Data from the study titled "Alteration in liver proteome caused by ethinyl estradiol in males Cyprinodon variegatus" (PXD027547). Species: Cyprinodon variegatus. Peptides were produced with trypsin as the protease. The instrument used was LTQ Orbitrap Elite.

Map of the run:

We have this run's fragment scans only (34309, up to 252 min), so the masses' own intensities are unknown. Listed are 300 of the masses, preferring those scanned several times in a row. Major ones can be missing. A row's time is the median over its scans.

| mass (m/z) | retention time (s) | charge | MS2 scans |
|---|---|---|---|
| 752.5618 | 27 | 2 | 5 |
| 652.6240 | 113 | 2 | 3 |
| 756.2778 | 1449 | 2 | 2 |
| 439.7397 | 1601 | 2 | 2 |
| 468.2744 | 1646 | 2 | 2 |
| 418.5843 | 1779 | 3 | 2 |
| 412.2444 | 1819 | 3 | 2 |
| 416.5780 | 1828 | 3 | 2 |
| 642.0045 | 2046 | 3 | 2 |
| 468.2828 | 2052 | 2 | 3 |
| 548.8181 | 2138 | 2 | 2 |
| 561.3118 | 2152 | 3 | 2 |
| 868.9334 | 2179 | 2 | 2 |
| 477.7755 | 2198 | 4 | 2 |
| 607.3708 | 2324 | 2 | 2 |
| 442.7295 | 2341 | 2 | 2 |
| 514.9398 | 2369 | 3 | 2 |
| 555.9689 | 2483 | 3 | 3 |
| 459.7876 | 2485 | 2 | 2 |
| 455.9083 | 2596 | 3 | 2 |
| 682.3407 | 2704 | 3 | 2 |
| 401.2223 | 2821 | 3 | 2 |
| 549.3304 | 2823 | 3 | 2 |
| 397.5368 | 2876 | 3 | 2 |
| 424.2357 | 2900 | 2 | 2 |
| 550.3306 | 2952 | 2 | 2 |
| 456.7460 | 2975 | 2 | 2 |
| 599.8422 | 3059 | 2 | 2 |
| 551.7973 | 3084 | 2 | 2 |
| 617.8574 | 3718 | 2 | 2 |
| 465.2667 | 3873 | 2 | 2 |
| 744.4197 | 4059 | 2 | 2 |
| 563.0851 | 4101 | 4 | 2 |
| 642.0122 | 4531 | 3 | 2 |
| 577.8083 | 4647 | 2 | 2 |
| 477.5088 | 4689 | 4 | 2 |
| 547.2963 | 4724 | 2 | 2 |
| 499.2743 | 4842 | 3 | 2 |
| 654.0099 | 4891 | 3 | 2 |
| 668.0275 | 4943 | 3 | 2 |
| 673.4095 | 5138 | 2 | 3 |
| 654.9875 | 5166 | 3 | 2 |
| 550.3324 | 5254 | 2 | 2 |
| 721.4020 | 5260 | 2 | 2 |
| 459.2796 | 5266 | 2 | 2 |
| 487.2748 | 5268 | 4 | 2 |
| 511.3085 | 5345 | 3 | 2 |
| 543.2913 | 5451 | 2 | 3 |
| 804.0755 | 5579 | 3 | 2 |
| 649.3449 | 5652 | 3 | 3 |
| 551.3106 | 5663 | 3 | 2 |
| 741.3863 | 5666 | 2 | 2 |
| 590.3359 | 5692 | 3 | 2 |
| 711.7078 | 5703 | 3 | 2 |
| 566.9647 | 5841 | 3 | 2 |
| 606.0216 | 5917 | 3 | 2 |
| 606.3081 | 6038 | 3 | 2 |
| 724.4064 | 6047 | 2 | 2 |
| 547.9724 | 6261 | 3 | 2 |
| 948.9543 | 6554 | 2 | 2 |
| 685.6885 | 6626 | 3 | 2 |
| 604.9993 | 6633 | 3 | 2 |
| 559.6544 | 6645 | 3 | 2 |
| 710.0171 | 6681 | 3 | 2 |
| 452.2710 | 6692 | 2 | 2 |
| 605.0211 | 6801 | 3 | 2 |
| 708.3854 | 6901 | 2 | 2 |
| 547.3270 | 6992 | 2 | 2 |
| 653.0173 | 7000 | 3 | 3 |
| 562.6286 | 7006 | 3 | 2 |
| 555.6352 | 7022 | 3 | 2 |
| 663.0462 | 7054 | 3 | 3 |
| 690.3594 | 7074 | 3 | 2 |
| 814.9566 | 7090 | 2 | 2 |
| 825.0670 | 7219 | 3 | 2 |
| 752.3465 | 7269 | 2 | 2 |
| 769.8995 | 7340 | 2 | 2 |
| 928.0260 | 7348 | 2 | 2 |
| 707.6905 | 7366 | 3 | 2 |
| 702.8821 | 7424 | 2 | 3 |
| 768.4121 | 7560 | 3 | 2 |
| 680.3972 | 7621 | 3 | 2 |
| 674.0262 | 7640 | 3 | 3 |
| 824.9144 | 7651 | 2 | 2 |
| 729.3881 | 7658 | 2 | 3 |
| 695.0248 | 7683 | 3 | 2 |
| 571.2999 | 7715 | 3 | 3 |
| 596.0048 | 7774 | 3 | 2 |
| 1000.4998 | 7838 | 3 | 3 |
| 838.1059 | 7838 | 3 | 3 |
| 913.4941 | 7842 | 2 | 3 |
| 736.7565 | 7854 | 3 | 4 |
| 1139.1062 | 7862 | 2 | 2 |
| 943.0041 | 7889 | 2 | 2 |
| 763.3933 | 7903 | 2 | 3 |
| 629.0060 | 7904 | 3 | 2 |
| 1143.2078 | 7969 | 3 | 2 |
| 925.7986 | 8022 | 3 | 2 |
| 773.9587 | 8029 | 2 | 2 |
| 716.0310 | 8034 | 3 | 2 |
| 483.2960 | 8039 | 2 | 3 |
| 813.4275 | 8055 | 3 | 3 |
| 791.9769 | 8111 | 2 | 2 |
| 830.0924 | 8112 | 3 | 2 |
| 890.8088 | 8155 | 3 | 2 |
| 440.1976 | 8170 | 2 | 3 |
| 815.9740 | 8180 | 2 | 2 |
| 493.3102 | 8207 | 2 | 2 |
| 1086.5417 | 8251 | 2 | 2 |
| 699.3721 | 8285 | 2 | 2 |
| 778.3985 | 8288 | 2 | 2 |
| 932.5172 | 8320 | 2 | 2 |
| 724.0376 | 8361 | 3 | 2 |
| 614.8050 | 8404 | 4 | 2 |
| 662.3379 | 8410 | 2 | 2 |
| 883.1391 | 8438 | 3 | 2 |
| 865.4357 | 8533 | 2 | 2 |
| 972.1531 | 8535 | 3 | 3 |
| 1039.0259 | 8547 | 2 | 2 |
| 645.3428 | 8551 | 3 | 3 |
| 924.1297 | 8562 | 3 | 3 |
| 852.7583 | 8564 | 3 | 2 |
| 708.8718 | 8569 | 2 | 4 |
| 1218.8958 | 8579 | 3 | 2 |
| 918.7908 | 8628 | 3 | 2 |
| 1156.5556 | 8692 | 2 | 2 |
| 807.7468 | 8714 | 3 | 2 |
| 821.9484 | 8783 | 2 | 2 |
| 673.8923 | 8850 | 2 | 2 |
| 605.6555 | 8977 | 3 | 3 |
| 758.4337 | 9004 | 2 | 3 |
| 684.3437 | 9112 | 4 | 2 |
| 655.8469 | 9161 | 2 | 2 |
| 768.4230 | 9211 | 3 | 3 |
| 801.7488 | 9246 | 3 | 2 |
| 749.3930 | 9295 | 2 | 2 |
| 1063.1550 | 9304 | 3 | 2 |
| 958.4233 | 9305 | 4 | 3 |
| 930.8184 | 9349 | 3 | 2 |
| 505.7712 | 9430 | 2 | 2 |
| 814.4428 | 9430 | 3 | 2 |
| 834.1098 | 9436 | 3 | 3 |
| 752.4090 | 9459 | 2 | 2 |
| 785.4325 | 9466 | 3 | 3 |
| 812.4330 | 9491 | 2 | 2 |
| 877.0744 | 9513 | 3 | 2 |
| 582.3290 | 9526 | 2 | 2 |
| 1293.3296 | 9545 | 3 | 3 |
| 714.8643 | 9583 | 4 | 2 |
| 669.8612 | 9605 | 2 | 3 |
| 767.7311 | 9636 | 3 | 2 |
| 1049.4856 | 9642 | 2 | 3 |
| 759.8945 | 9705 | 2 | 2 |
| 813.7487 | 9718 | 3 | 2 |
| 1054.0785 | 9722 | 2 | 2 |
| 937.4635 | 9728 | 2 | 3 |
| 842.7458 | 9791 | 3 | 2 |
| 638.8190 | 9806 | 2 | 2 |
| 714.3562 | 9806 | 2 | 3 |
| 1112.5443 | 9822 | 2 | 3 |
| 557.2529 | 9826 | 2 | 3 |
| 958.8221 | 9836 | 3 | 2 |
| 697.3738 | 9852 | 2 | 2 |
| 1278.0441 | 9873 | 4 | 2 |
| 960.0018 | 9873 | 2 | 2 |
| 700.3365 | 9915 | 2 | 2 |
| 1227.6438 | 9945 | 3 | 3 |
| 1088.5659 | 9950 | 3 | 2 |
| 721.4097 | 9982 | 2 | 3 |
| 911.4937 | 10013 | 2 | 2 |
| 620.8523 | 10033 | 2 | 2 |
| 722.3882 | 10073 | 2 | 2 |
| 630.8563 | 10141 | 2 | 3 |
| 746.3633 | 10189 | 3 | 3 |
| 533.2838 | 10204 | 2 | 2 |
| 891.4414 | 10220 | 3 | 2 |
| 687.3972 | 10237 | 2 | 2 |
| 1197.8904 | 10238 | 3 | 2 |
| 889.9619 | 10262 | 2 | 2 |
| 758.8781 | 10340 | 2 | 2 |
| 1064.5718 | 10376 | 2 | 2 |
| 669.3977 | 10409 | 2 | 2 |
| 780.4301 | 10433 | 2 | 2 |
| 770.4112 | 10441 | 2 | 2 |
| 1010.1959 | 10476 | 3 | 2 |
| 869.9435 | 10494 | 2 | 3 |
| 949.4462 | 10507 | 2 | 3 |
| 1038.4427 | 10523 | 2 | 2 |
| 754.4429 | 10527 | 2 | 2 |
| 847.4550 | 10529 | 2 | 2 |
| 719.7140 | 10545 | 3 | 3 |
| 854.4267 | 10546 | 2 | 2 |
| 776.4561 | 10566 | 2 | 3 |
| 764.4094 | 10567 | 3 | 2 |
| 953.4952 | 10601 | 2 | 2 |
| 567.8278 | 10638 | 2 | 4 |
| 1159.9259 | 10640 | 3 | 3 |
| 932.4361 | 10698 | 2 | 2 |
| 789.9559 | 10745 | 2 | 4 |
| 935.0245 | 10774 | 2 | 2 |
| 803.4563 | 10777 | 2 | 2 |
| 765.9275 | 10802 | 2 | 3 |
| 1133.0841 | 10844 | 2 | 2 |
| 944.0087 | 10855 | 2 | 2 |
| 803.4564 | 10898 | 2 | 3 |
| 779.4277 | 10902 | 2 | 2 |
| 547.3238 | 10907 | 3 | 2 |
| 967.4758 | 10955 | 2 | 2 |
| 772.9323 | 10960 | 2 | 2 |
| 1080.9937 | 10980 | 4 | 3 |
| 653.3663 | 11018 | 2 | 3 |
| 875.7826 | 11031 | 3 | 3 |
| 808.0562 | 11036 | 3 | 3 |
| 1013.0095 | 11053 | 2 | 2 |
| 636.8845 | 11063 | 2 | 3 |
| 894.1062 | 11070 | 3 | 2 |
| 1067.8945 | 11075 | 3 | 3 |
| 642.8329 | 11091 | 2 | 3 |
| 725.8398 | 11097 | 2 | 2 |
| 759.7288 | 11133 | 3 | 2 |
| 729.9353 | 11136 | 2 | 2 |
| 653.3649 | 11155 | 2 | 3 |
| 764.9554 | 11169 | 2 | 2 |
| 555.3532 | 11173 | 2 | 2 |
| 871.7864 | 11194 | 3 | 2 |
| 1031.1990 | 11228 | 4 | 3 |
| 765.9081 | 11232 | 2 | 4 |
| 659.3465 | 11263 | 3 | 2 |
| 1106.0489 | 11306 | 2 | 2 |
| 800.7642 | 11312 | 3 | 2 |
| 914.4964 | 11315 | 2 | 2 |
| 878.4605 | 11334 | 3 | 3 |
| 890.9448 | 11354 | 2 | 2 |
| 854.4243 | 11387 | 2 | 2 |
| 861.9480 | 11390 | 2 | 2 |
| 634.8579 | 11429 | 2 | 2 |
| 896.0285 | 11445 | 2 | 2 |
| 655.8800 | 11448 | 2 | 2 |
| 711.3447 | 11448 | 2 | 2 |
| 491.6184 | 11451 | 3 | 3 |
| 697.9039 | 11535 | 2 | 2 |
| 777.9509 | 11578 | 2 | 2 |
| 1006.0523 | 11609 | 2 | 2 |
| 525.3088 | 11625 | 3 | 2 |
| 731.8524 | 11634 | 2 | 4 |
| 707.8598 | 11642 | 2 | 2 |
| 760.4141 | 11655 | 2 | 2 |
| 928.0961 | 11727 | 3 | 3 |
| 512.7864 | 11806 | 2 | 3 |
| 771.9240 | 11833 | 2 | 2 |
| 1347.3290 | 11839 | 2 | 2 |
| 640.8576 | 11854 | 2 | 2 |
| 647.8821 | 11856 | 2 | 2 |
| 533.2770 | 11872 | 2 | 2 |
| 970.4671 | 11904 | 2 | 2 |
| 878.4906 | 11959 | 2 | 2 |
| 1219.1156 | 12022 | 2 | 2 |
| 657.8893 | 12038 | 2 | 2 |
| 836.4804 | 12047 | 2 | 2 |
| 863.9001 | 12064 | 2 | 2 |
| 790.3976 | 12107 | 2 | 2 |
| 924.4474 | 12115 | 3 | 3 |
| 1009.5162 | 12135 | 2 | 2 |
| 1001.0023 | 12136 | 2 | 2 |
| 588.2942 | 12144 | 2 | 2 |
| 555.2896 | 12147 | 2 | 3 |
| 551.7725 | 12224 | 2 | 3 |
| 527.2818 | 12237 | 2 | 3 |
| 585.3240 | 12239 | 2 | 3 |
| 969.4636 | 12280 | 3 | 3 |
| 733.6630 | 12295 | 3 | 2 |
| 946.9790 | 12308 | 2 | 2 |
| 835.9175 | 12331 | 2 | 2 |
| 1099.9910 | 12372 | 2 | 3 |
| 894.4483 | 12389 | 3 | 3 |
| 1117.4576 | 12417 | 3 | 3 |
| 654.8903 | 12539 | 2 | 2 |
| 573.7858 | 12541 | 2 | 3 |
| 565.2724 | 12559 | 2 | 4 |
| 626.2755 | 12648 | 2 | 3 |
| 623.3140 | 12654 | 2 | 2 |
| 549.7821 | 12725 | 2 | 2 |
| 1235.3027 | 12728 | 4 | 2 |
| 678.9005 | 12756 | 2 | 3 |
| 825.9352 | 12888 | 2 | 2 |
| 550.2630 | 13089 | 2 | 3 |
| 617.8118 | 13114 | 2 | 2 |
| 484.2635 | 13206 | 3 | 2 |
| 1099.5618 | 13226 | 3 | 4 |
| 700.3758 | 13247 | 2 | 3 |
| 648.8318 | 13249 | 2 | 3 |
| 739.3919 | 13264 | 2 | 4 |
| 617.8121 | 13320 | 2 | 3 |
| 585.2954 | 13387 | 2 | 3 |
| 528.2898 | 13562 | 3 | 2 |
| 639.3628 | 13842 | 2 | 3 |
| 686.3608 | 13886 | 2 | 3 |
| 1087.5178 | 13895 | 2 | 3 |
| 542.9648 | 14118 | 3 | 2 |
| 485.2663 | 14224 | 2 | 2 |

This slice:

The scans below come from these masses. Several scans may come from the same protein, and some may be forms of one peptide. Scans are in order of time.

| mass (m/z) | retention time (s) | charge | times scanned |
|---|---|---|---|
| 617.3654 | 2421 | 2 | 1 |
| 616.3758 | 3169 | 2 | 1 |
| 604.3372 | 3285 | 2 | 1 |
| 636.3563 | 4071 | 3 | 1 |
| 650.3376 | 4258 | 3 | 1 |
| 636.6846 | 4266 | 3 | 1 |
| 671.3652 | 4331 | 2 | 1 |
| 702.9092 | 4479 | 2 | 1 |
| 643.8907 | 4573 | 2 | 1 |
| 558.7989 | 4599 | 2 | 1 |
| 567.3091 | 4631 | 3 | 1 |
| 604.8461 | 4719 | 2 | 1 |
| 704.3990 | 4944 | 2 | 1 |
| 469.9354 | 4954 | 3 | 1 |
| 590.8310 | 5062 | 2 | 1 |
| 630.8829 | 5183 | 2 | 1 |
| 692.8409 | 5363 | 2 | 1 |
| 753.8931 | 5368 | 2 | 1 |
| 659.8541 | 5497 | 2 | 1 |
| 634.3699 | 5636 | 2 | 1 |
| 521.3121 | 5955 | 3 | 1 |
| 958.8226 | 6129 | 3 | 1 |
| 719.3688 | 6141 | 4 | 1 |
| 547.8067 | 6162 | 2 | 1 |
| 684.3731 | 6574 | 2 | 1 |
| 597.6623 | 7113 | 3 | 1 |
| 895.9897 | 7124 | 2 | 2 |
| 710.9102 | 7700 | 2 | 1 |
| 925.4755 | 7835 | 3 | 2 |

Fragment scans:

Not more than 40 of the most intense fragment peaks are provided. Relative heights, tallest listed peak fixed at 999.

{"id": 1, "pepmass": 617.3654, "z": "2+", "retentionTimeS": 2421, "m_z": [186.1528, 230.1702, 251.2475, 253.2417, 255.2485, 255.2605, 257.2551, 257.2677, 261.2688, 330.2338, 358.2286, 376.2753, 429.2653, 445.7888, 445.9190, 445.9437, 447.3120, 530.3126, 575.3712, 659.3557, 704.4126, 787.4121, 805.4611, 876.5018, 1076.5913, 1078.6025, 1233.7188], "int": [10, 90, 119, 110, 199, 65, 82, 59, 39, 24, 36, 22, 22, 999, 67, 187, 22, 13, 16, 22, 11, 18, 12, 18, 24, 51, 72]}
Putative IDs:
  (+229.16)-QATEQAK(+229.16) (good)
Peak identities:
cleaved tag 230.1702
a1+ 330.2338
b1+ 358.2286
y1+ 376.2753
b2+ 429.2653
y2+ 447.3120
b3+ 530.3126
y3+ 575.3712
b4+ 659.3557
y4+ 704.4126
b5+ 787.4121
y5+ 805.4611
y6+ 876.5018
precursor+ 1233.7188

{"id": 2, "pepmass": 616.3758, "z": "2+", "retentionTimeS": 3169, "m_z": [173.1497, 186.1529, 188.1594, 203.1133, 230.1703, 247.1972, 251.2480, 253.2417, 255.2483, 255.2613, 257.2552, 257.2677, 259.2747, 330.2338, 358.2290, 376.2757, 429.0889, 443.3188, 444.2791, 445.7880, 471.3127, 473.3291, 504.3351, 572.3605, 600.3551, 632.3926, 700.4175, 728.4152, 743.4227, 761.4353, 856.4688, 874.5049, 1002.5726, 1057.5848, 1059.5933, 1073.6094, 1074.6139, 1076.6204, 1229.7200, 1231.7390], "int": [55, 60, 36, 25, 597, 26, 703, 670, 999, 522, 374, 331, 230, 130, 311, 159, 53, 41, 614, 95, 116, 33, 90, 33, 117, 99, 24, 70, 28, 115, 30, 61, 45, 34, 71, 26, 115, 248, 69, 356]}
Putative IDs:
  (+229.16)-QIEGAQK(+229.16) (fair)
Peak identities:
cleaved tag 230.1703
a1+ 330.2338
b1+ 358.2290
y1+ 376.2757
a2+ 443.3188
b2+ 471.3127
y2+ 504.3351
a3+ 572.3605
b3+ 600.3551
y4+ 632.3926
a5+ 700.4175
b5+ 728.4152
y5-H2O+ 743.4227
y5+ 761.4353
b6+ 856.4688
precursor+ 1231.7390

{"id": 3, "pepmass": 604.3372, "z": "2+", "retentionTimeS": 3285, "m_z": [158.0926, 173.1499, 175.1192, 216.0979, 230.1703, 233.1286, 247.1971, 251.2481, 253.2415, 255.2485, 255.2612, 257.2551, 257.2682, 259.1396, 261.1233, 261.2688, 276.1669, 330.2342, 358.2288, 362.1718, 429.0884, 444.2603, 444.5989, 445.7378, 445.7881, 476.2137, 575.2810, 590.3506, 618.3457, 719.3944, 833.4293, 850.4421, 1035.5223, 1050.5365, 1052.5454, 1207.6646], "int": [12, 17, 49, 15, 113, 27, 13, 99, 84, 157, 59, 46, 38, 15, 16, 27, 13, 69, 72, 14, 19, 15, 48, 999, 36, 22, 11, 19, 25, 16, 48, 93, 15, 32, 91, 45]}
Putative IDs:
  (+229.16)-QPYTNVTR (firm)
Peak identities:
y1-NH3+ 158.0926
y1+ 175.1192
cleaved tag 230.1703
y2-NH3+ 259.1396
y2+ 276.1669
a1+ 330.2342
b1+ 358.2288
a3+ 590.3506
b3+ 618.3457
b4+ 719.3944
b5+ 833.4293
y7+ 850.4421
precursor+ 1207.6646

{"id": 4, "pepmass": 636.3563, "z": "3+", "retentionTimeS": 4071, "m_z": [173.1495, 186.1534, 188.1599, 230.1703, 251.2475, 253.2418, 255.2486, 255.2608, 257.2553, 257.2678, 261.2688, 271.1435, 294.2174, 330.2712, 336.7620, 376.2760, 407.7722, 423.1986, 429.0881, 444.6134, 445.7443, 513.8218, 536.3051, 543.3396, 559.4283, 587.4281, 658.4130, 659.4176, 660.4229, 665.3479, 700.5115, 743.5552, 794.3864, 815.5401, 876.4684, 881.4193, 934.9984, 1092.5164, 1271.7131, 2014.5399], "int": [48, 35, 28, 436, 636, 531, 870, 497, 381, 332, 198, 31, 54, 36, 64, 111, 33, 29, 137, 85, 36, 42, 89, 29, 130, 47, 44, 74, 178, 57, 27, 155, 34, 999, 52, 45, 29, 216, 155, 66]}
Putative IDs:
  (+229.16)-K(+229.16)LDPNSEEC(+57.02)K(+229.16) (firm)
Peak identities:
cleaved tag 230.1703
b1++ 294.2174
y1+ 376.2760
b5++ 513.8218
y2+ 536.3051
a1+ 559.4283
b1+ 587.4281
y3+ 665.3479
b2+ 700.5115
y4+ 794.3864
b3+ 815.5401
y5+ 881.4193
y7+ 1092.5164

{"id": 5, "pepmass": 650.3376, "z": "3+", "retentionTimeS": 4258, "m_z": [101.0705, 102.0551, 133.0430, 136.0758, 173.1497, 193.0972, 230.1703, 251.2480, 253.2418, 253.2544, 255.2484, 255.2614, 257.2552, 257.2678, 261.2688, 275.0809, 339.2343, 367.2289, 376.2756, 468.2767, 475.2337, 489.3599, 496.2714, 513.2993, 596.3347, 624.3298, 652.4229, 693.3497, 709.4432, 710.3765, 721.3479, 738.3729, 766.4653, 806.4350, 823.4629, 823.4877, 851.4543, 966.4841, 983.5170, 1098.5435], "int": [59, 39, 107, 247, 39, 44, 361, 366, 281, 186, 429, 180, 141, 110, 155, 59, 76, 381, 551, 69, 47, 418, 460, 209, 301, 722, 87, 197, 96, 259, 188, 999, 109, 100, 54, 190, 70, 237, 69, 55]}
Putative IDs:
  (+229.16)-HEQNIDC(+57.02)GGGYIK(+229.16) (firm)
Peak identities:
imm Q 101.0705
imm E 102.0551
imm C(cam) 133.0430
imm Y 136.0758
cleaved tag 230.1703
int(C(+57.02)GG) 275.0809
a1+ 339.2343
b1+ 367.2289
y1+ 376.2756
a2+ 468.2767
b6-NH3++ 475.2337
y2+ 489.3599
b2+ 496.2714
a3+ 596.3347
b3+ 624.3298
y3+ 652.4229
y4+ 709.4432
a4+ 710.3765
b4-NH3+ 721.3479
b4+ 738.3729
y5+ 766.4653
a5+ 823.4629
y6+ 823.4877
b5+ 851.4543
b6+ 966.4841
y7+ 983.5170
y8+ 1098.5435

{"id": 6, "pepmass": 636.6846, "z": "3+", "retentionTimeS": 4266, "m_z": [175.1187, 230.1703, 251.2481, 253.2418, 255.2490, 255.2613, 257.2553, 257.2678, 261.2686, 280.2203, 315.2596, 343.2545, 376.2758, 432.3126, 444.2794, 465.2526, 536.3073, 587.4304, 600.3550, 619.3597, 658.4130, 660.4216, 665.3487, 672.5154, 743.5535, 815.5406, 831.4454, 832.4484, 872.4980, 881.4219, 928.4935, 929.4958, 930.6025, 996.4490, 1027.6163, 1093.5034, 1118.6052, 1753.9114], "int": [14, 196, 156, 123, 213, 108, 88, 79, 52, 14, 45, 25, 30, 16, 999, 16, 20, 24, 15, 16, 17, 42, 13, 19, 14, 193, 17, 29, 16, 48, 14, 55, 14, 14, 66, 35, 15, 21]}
Compared with scan 4, this peptide measures about 0.98 Da heavier. Shared peaks include that scan's b1+, b3+, y1+, y2+, y3+ and y5+. Moved by the same mass: that scan's y7+ to 1093.5034.
Putative IDs:
  (+229.16)-K(+229.16)LDPN(+0.98)SEEC(+57.02)K(+229.16) (firm)
Peak identities:
cleaved tag 230.1703
y1+ 376.2758
y2+ 536.3073
b1+ 587.4304
y3+ 665.3487
a2+ 672.5154
b3+ 815.5406
y5+ 881.4219
y6+ 996.4490
b5+ 1027.6163
y7+ 1093.5034

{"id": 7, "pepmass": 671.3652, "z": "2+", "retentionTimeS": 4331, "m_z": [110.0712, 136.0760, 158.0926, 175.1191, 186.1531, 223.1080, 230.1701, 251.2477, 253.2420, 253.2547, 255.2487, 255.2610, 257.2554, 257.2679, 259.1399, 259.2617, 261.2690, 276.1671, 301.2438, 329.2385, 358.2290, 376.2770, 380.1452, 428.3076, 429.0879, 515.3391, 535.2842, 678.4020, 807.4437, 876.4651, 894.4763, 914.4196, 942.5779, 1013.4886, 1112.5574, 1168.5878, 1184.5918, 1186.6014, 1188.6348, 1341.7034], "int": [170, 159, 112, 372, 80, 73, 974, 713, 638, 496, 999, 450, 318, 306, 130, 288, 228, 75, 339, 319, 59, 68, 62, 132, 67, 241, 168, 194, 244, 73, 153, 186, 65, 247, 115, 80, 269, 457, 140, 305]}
Putative IDs:
  (+229.16)-VVSYESATTR (firm)
Peak identities:
imm Y 136.0760
y1-NH3+ 158.0926
y1+ 175.1191
cleaved tag 230.1701
y2-NH3+ 259.1399
y2+ 276.1671
a1+ 301.2438
b1+ 329.2385
int(SYE) 380.1452
b2+ 428.3076
b3+ 515.3391
y5+ 535.2842
b4+ 678.4020
b5+ 807.4437
b6-H2O+ 876.4651
b6+ 894.4763
y8+ 914.4196
y9+ 1013.4886

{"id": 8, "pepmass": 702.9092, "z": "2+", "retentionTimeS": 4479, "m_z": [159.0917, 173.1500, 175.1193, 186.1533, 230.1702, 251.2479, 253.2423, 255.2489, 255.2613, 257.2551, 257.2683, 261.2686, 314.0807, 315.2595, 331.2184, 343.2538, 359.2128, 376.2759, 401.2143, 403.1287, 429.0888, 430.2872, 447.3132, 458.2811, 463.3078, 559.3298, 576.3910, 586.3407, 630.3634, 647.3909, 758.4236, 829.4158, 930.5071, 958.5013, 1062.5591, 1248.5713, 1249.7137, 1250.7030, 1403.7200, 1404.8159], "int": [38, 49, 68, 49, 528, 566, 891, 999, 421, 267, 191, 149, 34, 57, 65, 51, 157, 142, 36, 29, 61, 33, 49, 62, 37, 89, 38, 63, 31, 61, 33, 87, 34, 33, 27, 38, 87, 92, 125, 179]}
Putative IDs:
  (+229.16)-LDQENLSK(+229.16) (fair)
Peak identities:
cleaved tag 230.1702
a1+ 315.2595
b1+ 343.2538
y1+ 376.2759
a2+ 430.2872
b2+ 458.2811
y2+ 463.3078
y3+ 576.3910
b3+ 586.3407
y6-NH3+ 930.5071
y7+ 1062.5591
precursor+ 1404.8159

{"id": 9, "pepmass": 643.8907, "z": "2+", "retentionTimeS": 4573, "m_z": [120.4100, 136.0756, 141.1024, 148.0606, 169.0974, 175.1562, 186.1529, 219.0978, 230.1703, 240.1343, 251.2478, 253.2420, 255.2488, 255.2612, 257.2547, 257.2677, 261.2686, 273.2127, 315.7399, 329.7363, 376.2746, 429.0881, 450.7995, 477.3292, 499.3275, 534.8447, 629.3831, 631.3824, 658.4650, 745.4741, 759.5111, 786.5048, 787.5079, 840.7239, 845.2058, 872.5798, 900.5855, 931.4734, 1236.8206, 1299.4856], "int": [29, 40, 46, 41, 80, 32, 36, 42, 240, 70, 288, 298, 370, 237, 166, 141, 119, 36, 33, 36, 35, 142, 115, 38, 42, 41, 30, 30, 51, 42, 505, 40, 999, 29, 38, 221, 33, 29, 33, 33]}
Putative IDs:
  (+229.16)-K(+229.16)AEIPAAE (firm)
Peak identities:
y1+ 148.0606
y2+ 219.0978
cleaved tag 230.1703
int(PAA) 240.1343
b4++ 450.7995
b5++ 499.3275
b6++ 534.8447
b2+ 658.4650
a3+ 759.5111
b3+ 787.5079
b4+ 900.5855

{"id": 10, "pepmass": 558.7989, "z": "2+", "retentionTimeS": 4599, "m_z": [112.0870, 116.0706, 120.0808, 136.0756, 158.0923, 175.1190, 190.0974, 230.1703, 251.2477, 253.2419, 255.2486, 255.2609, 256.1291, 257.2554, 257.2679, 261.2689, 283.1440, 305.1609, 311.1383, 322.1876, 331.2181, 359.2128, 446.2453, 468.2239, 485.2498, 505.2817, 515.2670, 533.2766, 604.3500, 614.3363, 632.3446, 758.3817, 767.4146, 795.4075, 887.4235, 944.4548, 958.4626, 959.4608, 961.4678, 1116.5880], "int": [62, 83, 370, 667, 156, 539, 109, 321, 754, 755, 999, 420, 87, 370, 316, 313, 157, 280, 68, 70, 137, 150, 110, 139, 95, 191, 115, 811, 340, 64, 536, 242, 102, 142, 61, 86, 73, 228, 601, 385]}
Putative IDs:
  (+229.16)-ESSVYFR (firm)
Peak identities:
imm R-NH3 112.0870
imm F 120.0808
imm Y 136.0756
y1-NH3+ 158.0923
y1+ 175.1190
cleaved tag 230.1703
int(YF-CO) 283.1440
y2-NH3+ 305.1609
int(YF) 311.1383
y2+ 322.1876
a1+ 331.2181
b1+ 359.2128
b2+ 446.2453
y3-NH3+ 468.2239
y3+ 485.2498
a3+ 505.2817
b3-H2O+ 515.2670
b3+ 533.2766
a4+ 604.3500
b4-H2O+ 614.3363
b4+ 632.3446
y6+ 758.3817
a5+ 767.4146
b5+ 795.4075
precursor+ 1116.5880

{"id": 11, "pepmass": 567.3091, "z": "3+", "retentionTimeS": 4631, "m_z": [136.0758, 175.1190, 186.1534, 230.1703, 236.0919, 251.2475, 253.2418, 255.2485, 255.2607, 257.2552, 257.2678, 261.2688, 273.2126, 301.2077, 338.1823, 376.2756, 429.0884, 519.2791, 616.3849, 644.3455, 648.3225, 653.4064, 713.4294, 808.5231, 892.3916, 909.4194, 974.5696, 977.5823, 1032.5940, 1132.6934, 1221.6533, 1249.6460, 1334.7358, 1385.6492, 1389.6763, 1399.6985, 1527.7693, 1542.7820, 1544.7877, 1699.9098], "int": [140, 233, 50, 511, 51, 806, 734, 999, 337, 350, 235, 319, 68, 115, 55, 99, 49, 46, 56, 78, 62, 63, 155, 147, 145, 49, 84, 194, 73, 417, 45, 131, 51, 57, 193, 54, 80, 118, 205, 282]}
Putative IDs:
  (+229.16)-AMSEEDK(+229.16)LYR (firm)
Peak identities:
imm Y 136.0758
y1+ 175.1190
cleaved tag 230.1703
a1+ 273.2126
b1+ 301.2077
y2+ 338.1823
b3+ 519.2791
b4+ 648.3225
y4+ 808.5231
b6+ 892.3916
a7+ 1221.6533
b7+ 1249.6460
y9+ 1399.6985
precursor+ 1699.9098

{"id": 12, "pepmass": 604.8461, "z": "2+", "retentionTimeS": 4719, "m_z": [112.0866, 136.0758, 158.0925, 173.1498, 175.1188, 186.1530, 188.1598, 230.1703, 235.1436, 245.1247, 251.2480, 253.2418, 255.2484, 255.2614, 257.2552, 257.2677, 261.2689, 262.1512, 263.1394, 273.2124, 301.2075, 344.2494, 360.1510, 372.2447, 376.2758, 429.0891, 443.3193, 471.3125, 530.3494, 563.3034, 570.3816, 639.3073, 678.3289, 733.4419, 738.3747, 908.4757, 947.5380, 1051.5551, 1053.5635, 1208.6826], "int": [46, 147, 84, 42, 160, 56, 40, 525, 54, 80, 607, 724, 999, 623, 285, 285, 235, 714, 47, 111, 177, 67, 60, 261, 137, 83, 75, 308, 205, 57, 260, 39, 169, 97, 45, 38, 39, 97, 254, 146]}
Putative IDs:
  (+229.16)-AAVVYVDSR (firm)
Peak identities:
imm R-NH3 112.0866
imm Y 136.0758
y1-NH3+ 158.0925
y1+ 175.1188
cleaved tag 230.1703
y2-NH3+ 245.1247
y2+ 262.1512
a1+ 273.2124
b1+ 301.2075
a2+ 344.2494
y3-NH3+ 360.1510
b2+ 372.2447
a3+ 443.3193
b3+ 471.3125
b4+ 570.3816
y5+ 639.3073
b5+ 733.4419
y6+ 738.3747
y8+ 908.4757
b7+ 947.5380
precursor+ 1208.6826

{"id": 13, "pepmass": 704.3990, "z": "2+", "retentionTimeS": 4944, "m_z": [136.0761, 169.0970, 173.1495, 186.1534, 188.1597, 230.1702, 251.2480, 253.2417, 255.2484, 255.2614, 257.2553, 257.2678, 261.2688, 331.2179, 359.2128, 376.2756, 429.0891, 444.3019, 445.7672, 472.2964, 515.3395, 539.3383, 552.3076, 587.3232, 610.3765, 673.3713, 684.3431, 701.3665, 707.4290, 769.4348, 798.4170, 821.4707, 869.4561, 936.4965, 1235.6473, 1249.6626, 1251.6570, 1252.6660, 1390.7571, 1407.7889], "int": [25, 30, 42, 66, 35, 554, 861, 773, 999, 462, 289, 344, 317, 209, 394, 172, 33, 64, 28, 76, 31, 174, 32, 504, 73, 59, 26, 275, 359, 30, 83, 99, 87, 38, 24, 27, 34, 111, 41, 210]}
Putative IDs:
  (+229.16)-EIDNPAYK(+229.16) (firm)
Peak identities:
imm Y 136.0761
cleaved tag 230.1702
a1+ 331.2179
b1+ 359.2128
y1+ 376.2756
a2+ 444.3019
b2+ 472.2964
y2+ 539.3383
b3+ 587.3232
y3+ 610.3765
a4+ 673.3713
b4-NH3+ 684.3431
b4+ 701.3665
y4+ 707.4290
b5+ 798.4170
y5+ 821.4707
b6+ 869.4561
y6+ 936.4965
precursor+ 1407.7889

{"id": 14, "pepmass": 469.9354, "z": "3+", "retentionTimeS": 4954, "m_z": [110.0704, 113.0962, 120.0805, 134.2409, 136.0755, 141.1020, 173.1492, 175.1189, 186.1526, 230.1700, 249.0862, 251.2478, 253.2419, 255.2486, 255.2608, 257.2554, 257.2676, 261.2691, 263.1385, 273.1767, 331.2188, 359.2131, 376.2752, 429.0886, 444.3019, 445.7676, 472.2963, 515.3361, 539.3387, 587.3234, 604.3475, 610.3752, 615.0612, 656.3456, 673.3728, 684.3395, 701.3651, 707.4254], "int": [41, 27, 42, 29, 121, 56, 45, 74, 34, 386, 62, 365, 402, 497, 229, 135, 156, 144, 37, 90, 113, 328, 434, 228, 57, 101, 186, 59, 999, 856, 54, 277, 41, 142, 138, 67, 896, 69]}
Same neutral mass as scan 13, at another charge and at about the same time. Recurring here: that scan's b1+, b2+, b3+, b4+, y1+, y2+, y3+ and y4+.
Putative IDs:
  (+229.16)-EIDNPAYK(+229.16) (firm)
Peak identities:
imm Y 136.0755
cleaved tag 230.1700
a1+ 331.2188
b1+ 359.2131
y1+ 376.2752
a2+ 444.3019
b2+ 472.2963
y2+ 539.3387
b3+ 587.3234
y3+ 610.3752
a4+ 673.3728
b4-NH3+ 684.3395
b4+ 701.3651
y4+ 707.4254

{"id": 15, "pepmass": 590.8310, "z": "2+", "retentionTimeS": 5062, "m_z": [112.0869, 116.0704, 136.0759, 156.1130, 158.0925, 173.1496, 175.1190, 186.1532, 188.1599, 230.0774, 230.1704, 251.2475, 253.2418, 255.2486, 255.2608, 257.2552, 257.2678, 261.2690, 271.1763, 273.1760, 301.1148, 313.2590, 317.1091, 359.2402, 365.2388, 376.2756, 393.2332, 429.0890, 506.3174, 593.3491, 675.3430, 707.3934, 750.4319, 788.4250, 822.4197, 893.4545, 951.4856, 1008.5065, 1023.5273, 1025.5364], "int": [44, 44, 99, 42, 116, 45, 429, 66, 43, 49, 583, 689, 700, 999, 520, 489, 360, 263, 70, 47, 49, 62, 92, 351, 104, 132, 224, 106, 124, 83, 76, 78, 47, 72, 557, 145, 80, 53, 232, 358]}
Putative IDs:
  (+229.16)-YLSNDALR (firm)
Peak identities:
imm R-NH3 112.0869
imm Y 136.0759
y1-NH3+ 158.0925
y1+ 175.1190
cleaved tag 230.1704
y2-NH3+ 271.1763
int(NDA) 301.1148
int(SND) 317.1091
y3+ 359.2402
a1+ 365.2388
b1+ 393.2332
b2+ 506.3174
b3+ 593.3491
y6+ 675.3430
b4+ 707.3934
y7+ 788.4250
b5+ 822.4197
b6+ 893.4545

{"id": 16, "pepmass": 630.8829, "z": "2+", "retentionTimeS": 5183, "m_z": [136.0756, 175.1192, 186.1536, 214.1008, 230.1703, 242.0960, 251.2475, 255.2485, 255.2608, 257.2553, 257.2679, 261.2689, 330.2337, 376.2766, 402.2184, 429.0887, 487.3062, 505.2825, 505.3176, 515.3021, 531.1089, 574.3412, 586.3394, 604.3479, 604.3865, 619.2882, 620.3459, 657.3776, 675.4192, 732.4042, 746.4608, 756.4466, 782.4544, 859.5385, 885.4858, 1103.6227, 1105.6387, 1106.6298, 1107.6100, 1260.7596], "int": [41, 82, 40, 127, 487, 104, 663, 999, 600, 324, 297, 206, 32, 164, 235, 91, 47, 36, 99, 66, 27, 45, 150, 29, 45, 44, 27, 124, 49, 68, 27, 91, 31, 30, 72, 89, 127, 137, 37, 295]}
Putative IDs:
  (+229.16)-GDLAAVEK(+229.16) (firm)
Peak identities:
cleaved tag 230.1703
y1+ 376.2766
b2+ 402.2184
a3+ 487.3062
y2+ 505.3176
b3+ 515.3021
b4+ 586.3394
y3+ 604.3865
b5+ 657.3776
y4+ 675.4192
y5+ 746.4608
b6+ 756.4466
y6+ 859.5385
b7+ 885.4858
precursor+ 1260.7596

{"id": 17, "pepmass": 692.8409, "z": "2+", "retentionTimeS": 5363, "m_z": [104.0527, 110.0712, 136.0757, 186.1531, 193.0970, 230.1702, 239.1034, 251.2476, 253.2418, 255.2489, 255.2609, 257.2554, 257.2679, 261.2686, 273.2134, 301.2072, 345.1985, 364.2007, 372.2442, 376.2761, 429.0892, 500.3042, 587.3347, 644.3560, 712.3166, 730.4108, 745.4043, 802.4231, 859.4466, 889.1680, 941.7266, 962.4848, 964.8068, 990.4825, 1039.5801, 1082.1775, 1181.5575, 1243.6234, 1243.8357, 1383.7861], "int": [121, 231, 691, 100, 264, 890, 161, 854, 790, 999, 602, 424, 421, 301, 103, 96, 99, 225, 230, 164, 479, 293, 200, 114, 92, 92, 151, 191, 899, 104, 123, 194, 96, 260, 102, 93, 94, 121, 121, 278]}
Putative IDs:
  (+229.16)-AAQSGTGGMVGYG (firm)
Peak identities:
imm M 104.0527
imm Y 136.0757
cleaved tag 230.1702
y2+ 239.1034
a1+ 273.2134
b1+ 301.2072
b2+ 372.2442
b3+ 500.3042
b4+ 587.3347
b5+ 644.3560
b6+ 745.4043
b7+ 802.4231
b8+ 859.4466
b9+ 990.4825

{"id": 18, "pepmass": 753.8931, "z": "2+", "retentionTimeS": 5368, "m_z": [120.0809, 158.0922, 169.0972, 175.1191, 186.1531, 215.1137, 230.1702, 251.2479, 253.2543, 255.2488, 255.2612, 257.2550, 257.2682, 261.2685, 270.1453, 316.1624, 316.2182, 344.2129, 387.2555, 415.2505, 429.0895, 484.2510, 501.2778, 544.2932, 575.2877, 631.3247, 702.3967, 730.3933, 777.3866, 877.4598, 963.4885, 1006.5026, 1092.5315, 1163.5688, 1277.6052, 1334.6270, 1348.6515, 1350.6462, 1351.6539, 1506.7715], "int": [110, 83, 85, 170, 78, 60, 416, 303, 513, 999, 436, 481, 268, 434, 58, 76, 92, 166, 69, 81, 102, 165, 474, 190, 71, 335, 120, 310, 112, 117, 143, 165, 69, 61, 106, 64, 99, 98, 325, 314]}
Putative IDs:
  (+229.16)-NAESVFEPATGR (fair)
Peak identities:
imm F 120.0809
y1-NH3+ 158.0922
y1+ 175.1191
y2-NH3+ 215.1137
cleaved tag 230.1702
int(PAT) 270.1453
y3-NH3+ 316.1624
a1+ 316.2182
b1+ 344.2129
a2+ 387.2555
b2+ 415.2505
y5-NH3+ 484.2510
y5+ 501.2778
b3+ 544.2932
b4+ 631.3247
a5+ 702.3967
b5+ 730.3933
y7+ 777.3866
b6+ 877.4598
y9+ 963.4885
b7+ 1006.5026
y10+ 1092.5315
y11+ 1163.5688
precursor+ 1506.7715

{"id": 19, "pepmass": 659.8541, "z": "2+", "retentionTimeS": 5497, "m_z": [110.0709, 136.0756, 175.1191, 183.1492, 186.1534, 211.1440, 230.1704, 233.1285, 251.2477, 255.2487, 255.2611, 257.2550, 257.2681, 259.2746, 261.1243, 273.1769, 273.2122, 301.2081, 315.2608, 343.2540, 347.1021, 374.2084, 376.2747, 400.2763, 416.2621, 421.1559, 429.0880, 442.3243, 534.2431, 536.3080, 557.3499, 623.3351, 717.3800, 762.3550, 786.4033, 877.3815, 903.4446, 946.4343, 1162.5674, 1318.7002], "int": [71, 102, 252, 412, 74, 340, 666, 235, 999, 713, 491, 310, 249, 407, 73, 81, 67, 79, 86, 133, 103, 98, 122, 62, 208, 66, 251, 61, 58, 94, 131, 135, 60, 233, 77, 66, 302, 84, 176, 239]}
Putative IDs:
  (+229.16)-LVDC(+57.02)ADLQR (firm)
Peak identities:
y1+ 175.1191
cleaved tag 230.1704
a1+ 315.2608
b1+ 343.2540
y3+ 416.2621
b2+ 442.3243
b3+ 557.3499
b4+ 717.3800
y6+ 762.3550
y7+ 877.3815
b6+ 903.4446
precursor+ 1318.7002

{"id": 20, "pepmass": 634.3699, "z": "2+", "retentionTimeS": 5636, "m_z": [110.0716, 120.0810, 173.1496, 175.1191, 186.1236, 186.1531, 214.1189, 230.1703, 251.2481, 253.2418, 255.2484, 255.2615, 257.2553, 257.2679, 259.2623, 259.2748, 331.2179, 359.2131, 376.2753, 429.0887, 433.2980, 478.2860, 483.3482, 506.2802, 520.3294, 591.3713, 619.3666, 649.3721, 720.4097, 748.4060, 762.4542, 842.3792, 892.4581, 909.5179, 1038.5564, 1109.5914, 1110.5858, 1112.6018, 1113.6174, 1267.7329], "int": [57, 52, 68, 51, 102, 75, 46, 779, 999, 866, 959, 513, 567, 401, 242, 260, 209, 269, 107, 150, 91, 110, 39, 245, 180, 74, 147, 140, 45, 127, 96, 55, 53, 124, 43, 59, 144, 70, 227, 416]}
Putative IDs:
  (+229.16)-EFLESGK(+229.16) (firm)
Peak identities:
imm F 120.0810
cleaved tag 230.1703
a1+ 331.2179
b1+ 359.2131
y1+ 376.2753
y2+ 433.2980
a2+ 478.2860
b2+ 506.2802
y3+ 520.3294
a3+ 591.3713
b3+ 619.3666
y4+ 649.3721
a4+ 720.4097
b4+ 748.4060
y5+ 762.4542
b6+ 892.4581
y6+ 909.5179
precursor+ 1267.7329

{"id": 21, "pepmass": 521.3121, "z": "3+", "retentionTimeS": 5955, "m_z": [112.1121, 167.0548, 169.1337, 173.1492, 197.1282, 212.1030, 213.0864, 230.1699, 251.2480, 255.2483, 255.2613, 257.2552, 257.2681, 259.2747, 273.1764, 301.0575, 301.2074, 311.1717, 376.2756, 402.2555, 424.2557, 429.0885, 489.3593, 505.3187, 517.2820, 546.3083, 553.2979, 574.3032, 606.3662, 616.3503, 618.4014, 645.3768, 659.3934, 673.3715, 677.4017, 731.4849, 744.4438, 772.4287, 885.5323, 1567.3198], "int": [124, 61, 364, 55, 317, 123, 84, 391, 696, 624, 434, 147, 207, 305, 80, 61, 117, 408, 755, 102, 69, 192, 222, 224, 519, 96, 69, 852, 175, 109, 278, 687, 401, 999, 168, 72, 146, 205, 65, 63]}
Putative IDs:
  (+229.16)-ATN(+0.98)GVVLATEK(+229.16) (firm)
Peak identities:
cleaved tag 230.1699
b1+ 301.2074
y1+ 376.2756
b2+ 402.2555
y2+ 505.3187
b3+ 517.2820
a4+ 546.3083
b4+ 574.3032
y3+ 606.3662
a5+ 645.3768
y4-H2O+ 659.3934
b5+ 673.3715
y4+ 677.4017
b7+ 885.5323

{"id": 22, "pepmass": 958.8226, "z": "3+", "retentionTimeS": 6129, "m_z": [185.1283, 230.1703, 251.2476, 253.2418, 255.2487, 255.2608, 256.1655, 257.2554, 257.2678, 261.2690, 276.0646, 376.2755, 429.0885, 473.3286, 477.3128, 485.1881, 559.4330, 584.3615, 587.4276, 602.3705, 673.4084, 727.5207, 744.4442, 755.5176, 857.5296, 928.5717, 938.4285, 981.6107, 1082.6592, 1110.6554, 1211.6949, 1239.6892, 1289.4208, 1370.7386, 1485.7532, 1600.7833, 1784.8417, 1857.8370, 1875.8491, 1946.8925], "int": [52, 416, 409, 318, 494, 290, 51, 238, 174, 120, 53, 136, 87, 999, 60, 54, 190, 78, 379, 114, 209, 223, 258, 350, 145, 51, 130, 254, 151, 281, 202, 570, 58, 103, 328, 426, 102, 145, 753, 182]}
Putative IDs:
  (+229.16)-K(+229.16)PAPEEEMDDC(+57.02)DAALAAEPK(+229.16) (firm)
Peak identities:
int(AL) 185.1283
cleaved tag 230.1703
int(AAL) 256.1655
int(DC(+57.02)) 276.0646
y1+ 376.2755
y2+ 473.3286
int(PEEE) 485.1881
a1+ 559.4330
y3-H2O+ 584.3615
b1+ 587.4276
y3+ 602.3705
y4+ 673.4084
a3+ 727.5207
y5+ 744.4442
b3+ 755.5176
y6+ 857.5296
y7+ 928.5717
b12++ 938.4285
b5+ 981.6107
a6+ 1082.6592
b6+ 1110.6554
a7+ 1211.6949
b7+ 1239.6892
b8+ 1370.7386
b9+ 1485.7532
b10+ 1600.7833
b12-H2O+ 1857.8370
b12+ 1875.8491
b13+ 1946.8925

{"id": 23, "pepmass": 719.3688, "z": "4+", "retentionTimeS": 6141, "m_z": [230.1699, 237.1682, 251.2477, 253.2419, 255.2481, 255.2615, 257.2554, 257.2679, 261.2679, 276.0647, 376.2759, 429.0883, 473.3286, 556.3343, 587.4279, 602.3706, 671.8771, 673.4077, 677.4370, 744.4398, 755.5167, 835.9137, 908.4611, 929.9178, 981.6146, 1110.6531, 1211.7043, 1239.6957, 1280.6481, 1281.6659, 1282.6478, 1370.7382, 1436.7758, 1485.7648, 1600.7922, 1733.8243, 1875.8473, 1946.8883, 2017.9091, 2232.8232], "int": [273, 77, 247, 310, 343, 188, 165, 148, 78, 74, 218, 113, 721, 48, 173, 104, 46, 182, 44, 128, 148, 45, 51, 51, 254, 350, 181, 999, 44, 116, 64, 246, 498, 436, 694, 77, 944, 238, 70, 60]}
Same neutral mass as scan 22, at another charge and at about the same time. Recurring here: that scan's b10+, b12+, b13+, y1+, y2+, y3+, y4+ and y5+.
Putative IDs:
  (+229.16)-K(+229.16)PAPEEEMDDC(+57.02)DAALAAEPK(+229.16) (firm)
Peak identities:
cleaved tag 230.1699
y2++ 237.1682
int(DC(+57.02)) 276.0647
y1+ 376.2759
y2+ 473.3286
b1+ 587.4279
y3+ 602.3706
y4+ 673.4077
y5+ 744.4398
b3+ 755.5167
b12-NH3++ 929.9178
b5+ 981.6146
b6+ 1110.6531
a7+ 1211.7043
b7+ 1239.6957
b8+ 1370.7382
b9+ 1485.7648
b10+ 1600.7922
b12+ 1875.8473
b13+ 1946.8883
b14+ 2017.9091

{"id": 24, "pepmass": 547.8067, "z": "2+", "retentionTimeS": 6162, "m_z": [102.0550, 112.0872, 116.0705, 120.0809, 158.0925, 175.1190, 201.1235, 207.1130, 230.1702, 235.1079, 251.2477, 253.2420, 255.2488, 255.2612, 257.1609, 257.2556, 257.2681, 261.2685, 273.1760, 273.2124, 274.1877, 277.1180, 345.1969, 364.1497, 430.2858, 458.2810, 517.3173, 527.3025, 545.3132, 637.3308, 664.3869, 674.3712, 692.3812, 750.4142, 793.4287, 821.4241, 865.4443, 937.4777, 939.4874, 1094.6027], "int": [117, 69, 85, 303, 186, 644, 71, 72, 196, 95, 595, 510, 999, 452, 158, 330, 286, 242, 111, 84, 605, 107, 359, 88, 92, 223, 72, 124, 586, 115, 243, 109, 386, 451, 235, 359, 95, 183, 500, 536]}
Putative IDs:
  (+229.16)-DLSFEVR (firm)
Peak identities:
imm E 102.0550
imm R-NH3 112.0872
imm F 120.0809
y1-NH3+ 158.0925
y1+ 175.1190
int(LS) 201.1235
int(SF-CO) 207.1130
cleaved tag 230.1702
int(SF) 235.1079
y2-NH3+ 257.1609
y2+ 274.1877
int(FE) 277.1180
b1+ 345.1969
int(SFE) 364.1497
a2+ 430.2858
b2+ 458.2810
a3+ 517.3173
b3-H2O+ 527.3025
b3+ 545.3132
y5+ 637.3308
a4+ 664.3869
b4-H2O+ 674.3712
b4+ 692.3812
y6+ 750.4142
a5+ 793.4287
b5+ 821.4241
precursor+ 1094.6027

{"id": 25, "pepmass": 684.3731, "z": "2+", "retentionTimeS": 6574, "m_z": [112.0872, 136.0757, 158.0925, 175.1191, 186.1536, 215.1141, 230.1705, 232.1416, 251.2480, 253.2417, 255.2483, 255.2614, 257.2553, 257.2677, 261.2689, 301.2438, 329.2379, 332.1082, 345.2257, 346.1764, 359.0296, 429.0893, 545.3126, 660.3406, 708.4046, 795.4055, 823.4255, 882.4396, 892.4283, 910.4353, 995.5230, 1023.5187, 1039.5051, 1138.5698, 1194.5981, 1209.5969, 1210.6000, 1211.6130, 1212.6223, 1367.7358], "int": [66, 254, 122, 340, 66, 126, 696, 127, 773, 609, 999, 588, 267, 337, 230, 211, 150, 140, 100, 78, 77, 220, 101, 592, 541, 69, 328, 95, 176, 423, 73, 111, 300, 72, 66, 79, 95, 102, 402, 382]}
Putative IDs:
  (+229.16)-VTDDYSLIGR (firm)
Peak identities:
imm R-NH3 112.0872
imm Y 136.0757
y1-NH3+ 158.0925
y1+ 175.1191
y2-NH3+ 215.1141
cleaved tag 230.1705
y2+ 232.1416
a1+ 301.2438
b1+ 329.2379
int(TDD) 332.1082
y3+ 345.2257
b3+ 545.3126
b4+ 660.3406
y6+ 708.4046
y7+ 823.4255
a6+ 882.4396
b6-H2O+ 892.4283
b6+ 910.4353
a7+ 995.5230
b7+ 1023.5187
y9+ 1039.5051
precursor+ 1367.7358

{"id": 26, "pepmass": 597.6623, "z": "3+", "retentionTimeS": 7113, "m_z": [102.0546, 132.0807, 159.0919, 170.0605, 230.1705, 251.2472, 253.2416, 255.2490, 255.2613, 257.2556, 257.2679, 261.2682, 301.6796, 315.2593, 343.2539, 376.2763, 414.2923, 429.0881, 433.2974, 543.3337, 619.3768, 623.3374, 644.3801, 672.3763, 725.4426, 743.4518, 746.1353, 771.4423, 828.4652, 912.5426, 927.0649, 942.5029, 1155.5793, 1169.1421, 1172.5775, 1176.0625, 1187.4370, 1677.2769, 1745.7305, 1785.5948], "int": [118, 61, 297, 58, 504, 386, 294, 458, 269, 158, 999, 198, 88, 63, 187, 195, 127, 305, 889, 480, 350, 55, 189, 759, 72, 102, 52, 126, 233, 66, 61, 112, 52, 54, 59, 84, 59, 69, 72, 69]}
Putative IDs:
  (+229.16)-LAEEVGNETWGK(+229.16) (firm)
Peak identities:
imm E 102.0546
imm W 159.0919
cleaved tag 230.1705
y3-NH3++ 301.6796
a1+ 315.2593
b1+ 343.2539
y1+ 376.2763
b2+ 414.2923
y2+ 433.2974
b3+ 543.3337
y3+ 619.3768
a4+ 644.3801
b4+ 672.3763
a5+ 743.4518
b5+ 771.4423
b6+ 828.4652
b7+ 942.5029
b9-NH3+ 1155.5793

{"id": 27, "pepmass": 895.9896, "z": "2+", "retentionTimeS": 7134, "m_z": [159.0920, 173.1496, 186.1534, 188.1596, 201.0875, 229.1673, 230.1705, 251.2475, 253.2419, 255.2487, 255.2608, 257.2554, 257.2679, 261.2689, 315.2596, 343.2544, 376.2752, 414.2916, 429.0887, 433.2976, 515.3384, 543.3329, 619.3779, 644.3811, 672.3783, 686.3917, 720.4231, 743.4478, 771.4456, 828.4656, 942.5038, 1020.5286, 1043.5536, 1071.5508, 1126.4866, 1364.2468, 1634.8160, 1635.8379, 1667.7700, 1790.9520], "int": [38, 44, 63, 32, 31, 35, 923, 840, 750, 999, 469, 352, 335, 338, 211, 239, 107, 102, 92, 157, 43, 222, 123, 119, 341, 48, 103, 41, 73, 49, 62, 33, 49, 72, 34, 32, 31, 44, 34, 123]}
Same neutral mass as scan 26, at another charge and at about the same time. Recurring here: scan 26's b3+, b4+, b5+, b6+, b7+, y1+, y2+ and y3+.
Putative IDs:
  (+229.16)-LAEEVGNETWGK(+229.16) (firm)
Peak identities:
imm W 159.0920
cleaved tag 230.1705
a1+ 315.2596
b1+ 343.2544
y1+ 376.2752
b2+ 414.2916
y2+ 433.2976
a3+ 515.3384
b3+ 543.3329
y3+ 619.3779
a4+ 644.3811
b4+ 672.3783
y4+ 720.4231
a5+ 743.4478
b5+ 771.4456
b6+ 828.4656
b7+ 942.5038
y7+ 1020.5286
a8+ 1043.5536
b8+ 1071.5508

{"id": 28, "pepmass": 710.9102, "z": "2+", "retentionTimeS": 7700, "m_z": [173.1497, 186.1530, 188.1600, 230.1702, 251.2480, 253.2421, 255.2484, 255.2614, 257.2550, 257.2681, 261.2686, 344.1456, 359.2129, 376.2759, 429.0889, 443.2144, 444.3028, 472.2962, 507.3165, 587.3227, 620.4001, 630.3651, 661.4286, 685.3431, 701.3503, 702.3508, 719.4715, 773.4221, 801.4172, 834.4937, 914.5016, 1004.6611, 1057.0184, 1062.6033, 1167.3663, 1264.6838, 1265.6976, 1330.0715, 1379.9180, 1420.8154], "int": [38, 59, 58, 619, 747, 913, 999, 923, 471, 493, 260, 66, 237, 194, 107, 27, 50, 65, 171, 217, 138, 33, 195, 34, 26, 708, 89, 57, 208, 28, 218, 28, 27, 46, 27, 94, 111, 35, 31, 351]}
Putative IDs:
  (+229.16)-ELDDVLMK(+229.16) (firm)
Peak identities:
cleaved tag 230.1702
int(LDD) 344.1456
b1+ 359.2129
y1+ 376.2759
int(LDDV) 443.2144
a2+ 444.3028
b2+ 472.2962
y2+ 507.3165
b3+ 587.3227
y3+ 620.4001
b4+ 702.3508
y4+ 719.4715
a5+ 773.4221
b5+ 801.4172
y5+ 834.4937
b6+ 914.5016
y7+ 1062.6033
precursor+ 1420.8154

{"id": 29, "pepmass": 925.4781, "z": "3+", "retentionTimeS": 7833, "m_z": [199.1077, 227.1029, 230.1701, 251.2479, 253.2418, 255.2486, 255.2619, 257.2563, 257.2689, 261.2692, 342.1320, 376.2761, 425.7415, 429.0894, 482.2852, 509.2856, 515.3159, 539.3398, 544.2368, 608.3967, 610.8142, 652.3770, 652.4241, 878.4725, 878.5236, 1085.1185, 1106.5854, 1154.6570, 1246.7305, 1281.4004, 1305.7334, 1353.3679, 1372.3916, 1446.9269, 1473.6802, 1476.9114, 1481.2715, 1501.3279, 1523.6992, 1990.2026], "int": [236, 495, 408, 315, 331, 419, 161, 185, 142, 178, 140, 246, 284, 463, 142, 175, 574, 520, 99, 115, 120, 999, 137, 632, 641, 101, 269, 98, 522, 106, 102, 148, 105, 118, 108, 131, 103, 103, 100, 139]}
Putative IDs:
  (+229.16)-WVHPEIDNPEYTADPEIYK(+229.16) (firm)
Peak identities:
cleaved tag 230.1701
int(DPE) 342.1320
y1+ 376.2761
b2+ 515.3159
y2+ 539.3398
b8++ 610.8142
b3+ 652.3770
y3+ 652.4241
b5+ 878.4725
y5+ 878.5236
b7+ 1106.5854

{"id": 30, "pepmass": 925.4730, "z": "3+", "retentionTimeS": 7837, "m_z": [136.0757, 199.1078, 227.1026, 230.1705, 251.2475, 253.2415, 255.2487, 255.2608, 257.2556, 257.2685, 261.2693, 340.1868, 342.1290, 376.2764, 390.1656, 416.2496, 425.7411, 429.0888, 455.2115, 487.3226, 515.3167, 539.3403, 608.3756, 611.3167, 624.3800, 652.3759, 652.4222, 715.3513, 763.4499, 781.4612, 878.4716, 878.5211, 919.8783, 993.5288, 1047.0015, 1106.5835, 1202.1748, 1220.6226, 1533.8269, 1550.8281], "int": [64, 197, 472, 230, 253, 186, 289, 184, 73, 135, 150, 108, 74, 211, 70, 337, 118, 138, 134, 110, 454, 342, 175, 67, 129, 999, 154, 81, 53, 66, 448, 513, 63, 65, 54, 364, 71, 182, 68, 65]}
The same precursor as scan 29 and at about the same time. The peaks in common include scan 29's b2+, b3+, b5+, b7+, y1+, y2+, y3+ and y5+.
Putative IDs:
  (+229.16)-WVHPEIDNPEYTADPEIYK(+229.16) (firm)
Peak identities:
imm Y 136.0757
int(PE-CO) 199.1078
int(PE) 227.1026
cleaved tag 230.1705
int(PEI) 340.1868
int(DPE) 342.1290
y1+ 376.2764
int(PEY) 390.1656
b1+ 416.2496
int(PEID) 455.2115
a2+ 487.3226
b2+ 515.3167
y2+ 539.3403
a3+ 624.3800
b3+ 652.3759
y3+ 652.4222
b10-NH3++ 715.3513
y4-H2O+ 763.4499
y4+ 781.4612
b5+ 878.4716
y5+ 878.5211
b7+ 1106.5835
b8+ 1220.6226

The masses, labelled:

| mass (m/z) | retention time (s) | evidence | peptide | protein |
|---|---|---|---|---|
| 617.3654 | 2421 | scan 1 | (+229.16)-QATEQAK(+229.16) | Eukaryotic translation elongation factor 1 gamma (A0A3Q2GQB4) |
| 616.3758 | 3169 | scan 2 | (+229.16)-QIEGAQK(+229.16) (uncertain) | Large ribosomal subunit protein bL19m (A0A3Q2C864), if the peptide is right |
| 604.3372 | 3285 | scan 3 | (+229.16)-QPYTNVTR | Eukaryotic translation elongation factor 1 gamma (A0A3Q2GQB4) |
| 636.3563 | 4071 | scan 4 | (+229.16)-K(+229.16)LDPNSEEC(+57.02)K(+229.16) | Eukaryotic translation elongation factor 1 gamma (A0A3Q2GQB4) |
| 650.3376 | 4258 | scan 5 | (+229.16)-HEQNIDC(+57.02)GGGYIK(+229.16) | Calreticulin (A0A3Q2DK11) |
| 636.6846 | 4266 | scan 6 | (+229.16)-K(+229.16)LDPN(+0.98)SEEC(+57.02)K(+229.16) | Eukaryotic translation elongation factor 1 gamma (A0A3Q2GQB4) |
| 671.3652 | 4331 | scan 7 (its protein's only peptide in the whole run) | (+229.16)-VVSYESATTR | Transmembrane protein 19 (A0A3Q2FJQ6) (rests on one peptide) |
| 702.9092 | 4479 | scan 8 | (+229.16)-LDQENLSK(+229.16) (uncertain) | - |
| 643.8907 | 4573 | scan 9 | (+229.16)-K(+229.16)AEIPAAE | LIAS |
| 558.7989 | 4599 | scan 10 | (+229.16)-ESSVYFR | Calreticulin (A0A3Q2DK11) |
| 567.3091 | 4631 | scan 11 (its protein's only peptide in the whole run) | (+229.16)-AMSEEDK(+229.16)LYR | Sulfotransferase (A0A3Q2E6I6) (rests on one peptide) |
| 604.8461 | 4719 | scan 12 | (+229.16)-AAVVYVDSR | Ketimine reductase mu-crystallin (A0A3Q2G1J1) |
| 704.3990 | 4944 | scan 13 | (+229.16)-EIDNPAYK(+229.16) | Calreticulin (A0A3Q2DK11) |
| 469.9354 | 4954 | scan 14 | (+229.16)-EIDNPAYK(+229.16) | Calreticulin (A0A3Q2DK11) |
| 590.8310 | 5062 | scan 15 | (+229.16)-YLSNDALR | Eukaryotic translation elongation factor 1 gamma (A0A3Q2GQB4) |
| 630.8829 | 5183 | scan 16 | (+229.16)-GDLAAVEK(+229.16) | LIAS |
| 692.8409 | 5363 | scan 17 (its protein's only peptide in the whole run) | (+229.16)-AAQSGTGGMVGYG | Dihydropteridine reductase (A0A3Q2DL96) (rests on one peptide) |
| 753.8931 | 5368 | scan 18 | (+229.16)-NAESVFEPATGR (uncertain) | - |
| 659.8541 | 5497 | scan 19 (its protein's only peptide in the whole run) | (+229.16)-LVDC(+57.02)ADLQR | small monomeric GTPase (A0A3Q2EJB3) (rests on one peptide) |
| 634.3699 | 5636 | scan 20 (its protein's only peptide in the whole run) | (+229.16)-EFLESGK(+229.16) | Zgc:194242 (A0A3Q2FXE4) (rests on one peptide) |
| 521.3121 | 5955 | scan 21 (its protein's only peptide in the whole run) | (+229.16)-ATN(+0.98)GVVLATEK(+229.16) | Proteasome subunit alpha type (A0A3Q2FG08) (rests on one peptide) |
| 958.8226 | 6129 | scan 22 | (+229.16)-K(+229.16)PAPEEEMDDC(+57.02)DAALAAEPK(+229.16) | Eukaryotic translation elongation factor 1 gamma (A0A3Q2GQB4) |
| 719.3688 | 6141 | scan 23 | (+229.16)-K(+229.16)PAPEEEMDDC(+57.02)DAALAAEPK(+229.16) | Eukaryotic translation elongation factor 1 gamma (A0A3Q2GQB4) |
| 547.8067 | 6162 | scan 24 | (+229.16)-DLSFEVR | ATP-binding cassette, sub-family D (ALD), member 3a (A0A3Q2CX80) |
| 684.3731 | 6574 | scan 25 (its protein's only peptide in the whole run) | (+229.16)-VTDDYSLIGR | Selenocysteine-specific elongation factor (A0A3Q2DSJ5) (rests on one peptide) |
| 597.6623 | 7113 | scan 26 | (+229.16)-LAEEVGNETWGK(+229.16) | Calreticulin (A0A3Q2DK11) |
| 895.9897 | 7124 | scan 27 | (+229.16)-LAEEVGNETWGK(+229.16) | Calreticulin (A0A3Q2DK11) |
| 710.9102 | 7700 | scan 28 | (+229.16)-ELDDVLMK(+229.16) | Ketimine reductase mu-crystallin (A0A3Q2G1J1) |
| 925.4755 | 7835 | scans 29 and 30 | (+229.16)-WVHPEIDNPEYTADPEIYK(+229.16) | Calreticulin (A0A3Q2DK11) |

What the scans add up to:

- Scans 1, 3, 4, 6, 15, 22 and 23: 5 peptides of Eukaryotic translation elongation factor 1 gamma (A0A3Q2GQB4). These scans cover residues 56-63, 104-110, 160-167, 234-253 and 379-388 of its 415 residues.
- Scans 5, 10, 13, 14, 26, 27, 29 and 30: 5 peptides of Calreticulin (A0A3Q2DK11). These scans cover residues 19-25, 100-112, 280-287, 290-308 and 339-350 of its 428 residues.
- Scans 9 and 16: 2 peptides of Lipoyl synthase, mitochondrial (LIAS, A0A3Q2CKL4). These scans cover residues 229-236 and 379-386 of its 386 residues.
- Scans 12 and 28: 2 peptides of Ketimine reductase mu-crystallin (A0A3Q2G1J1). These scans cover residues 206-222 of its 287 residues.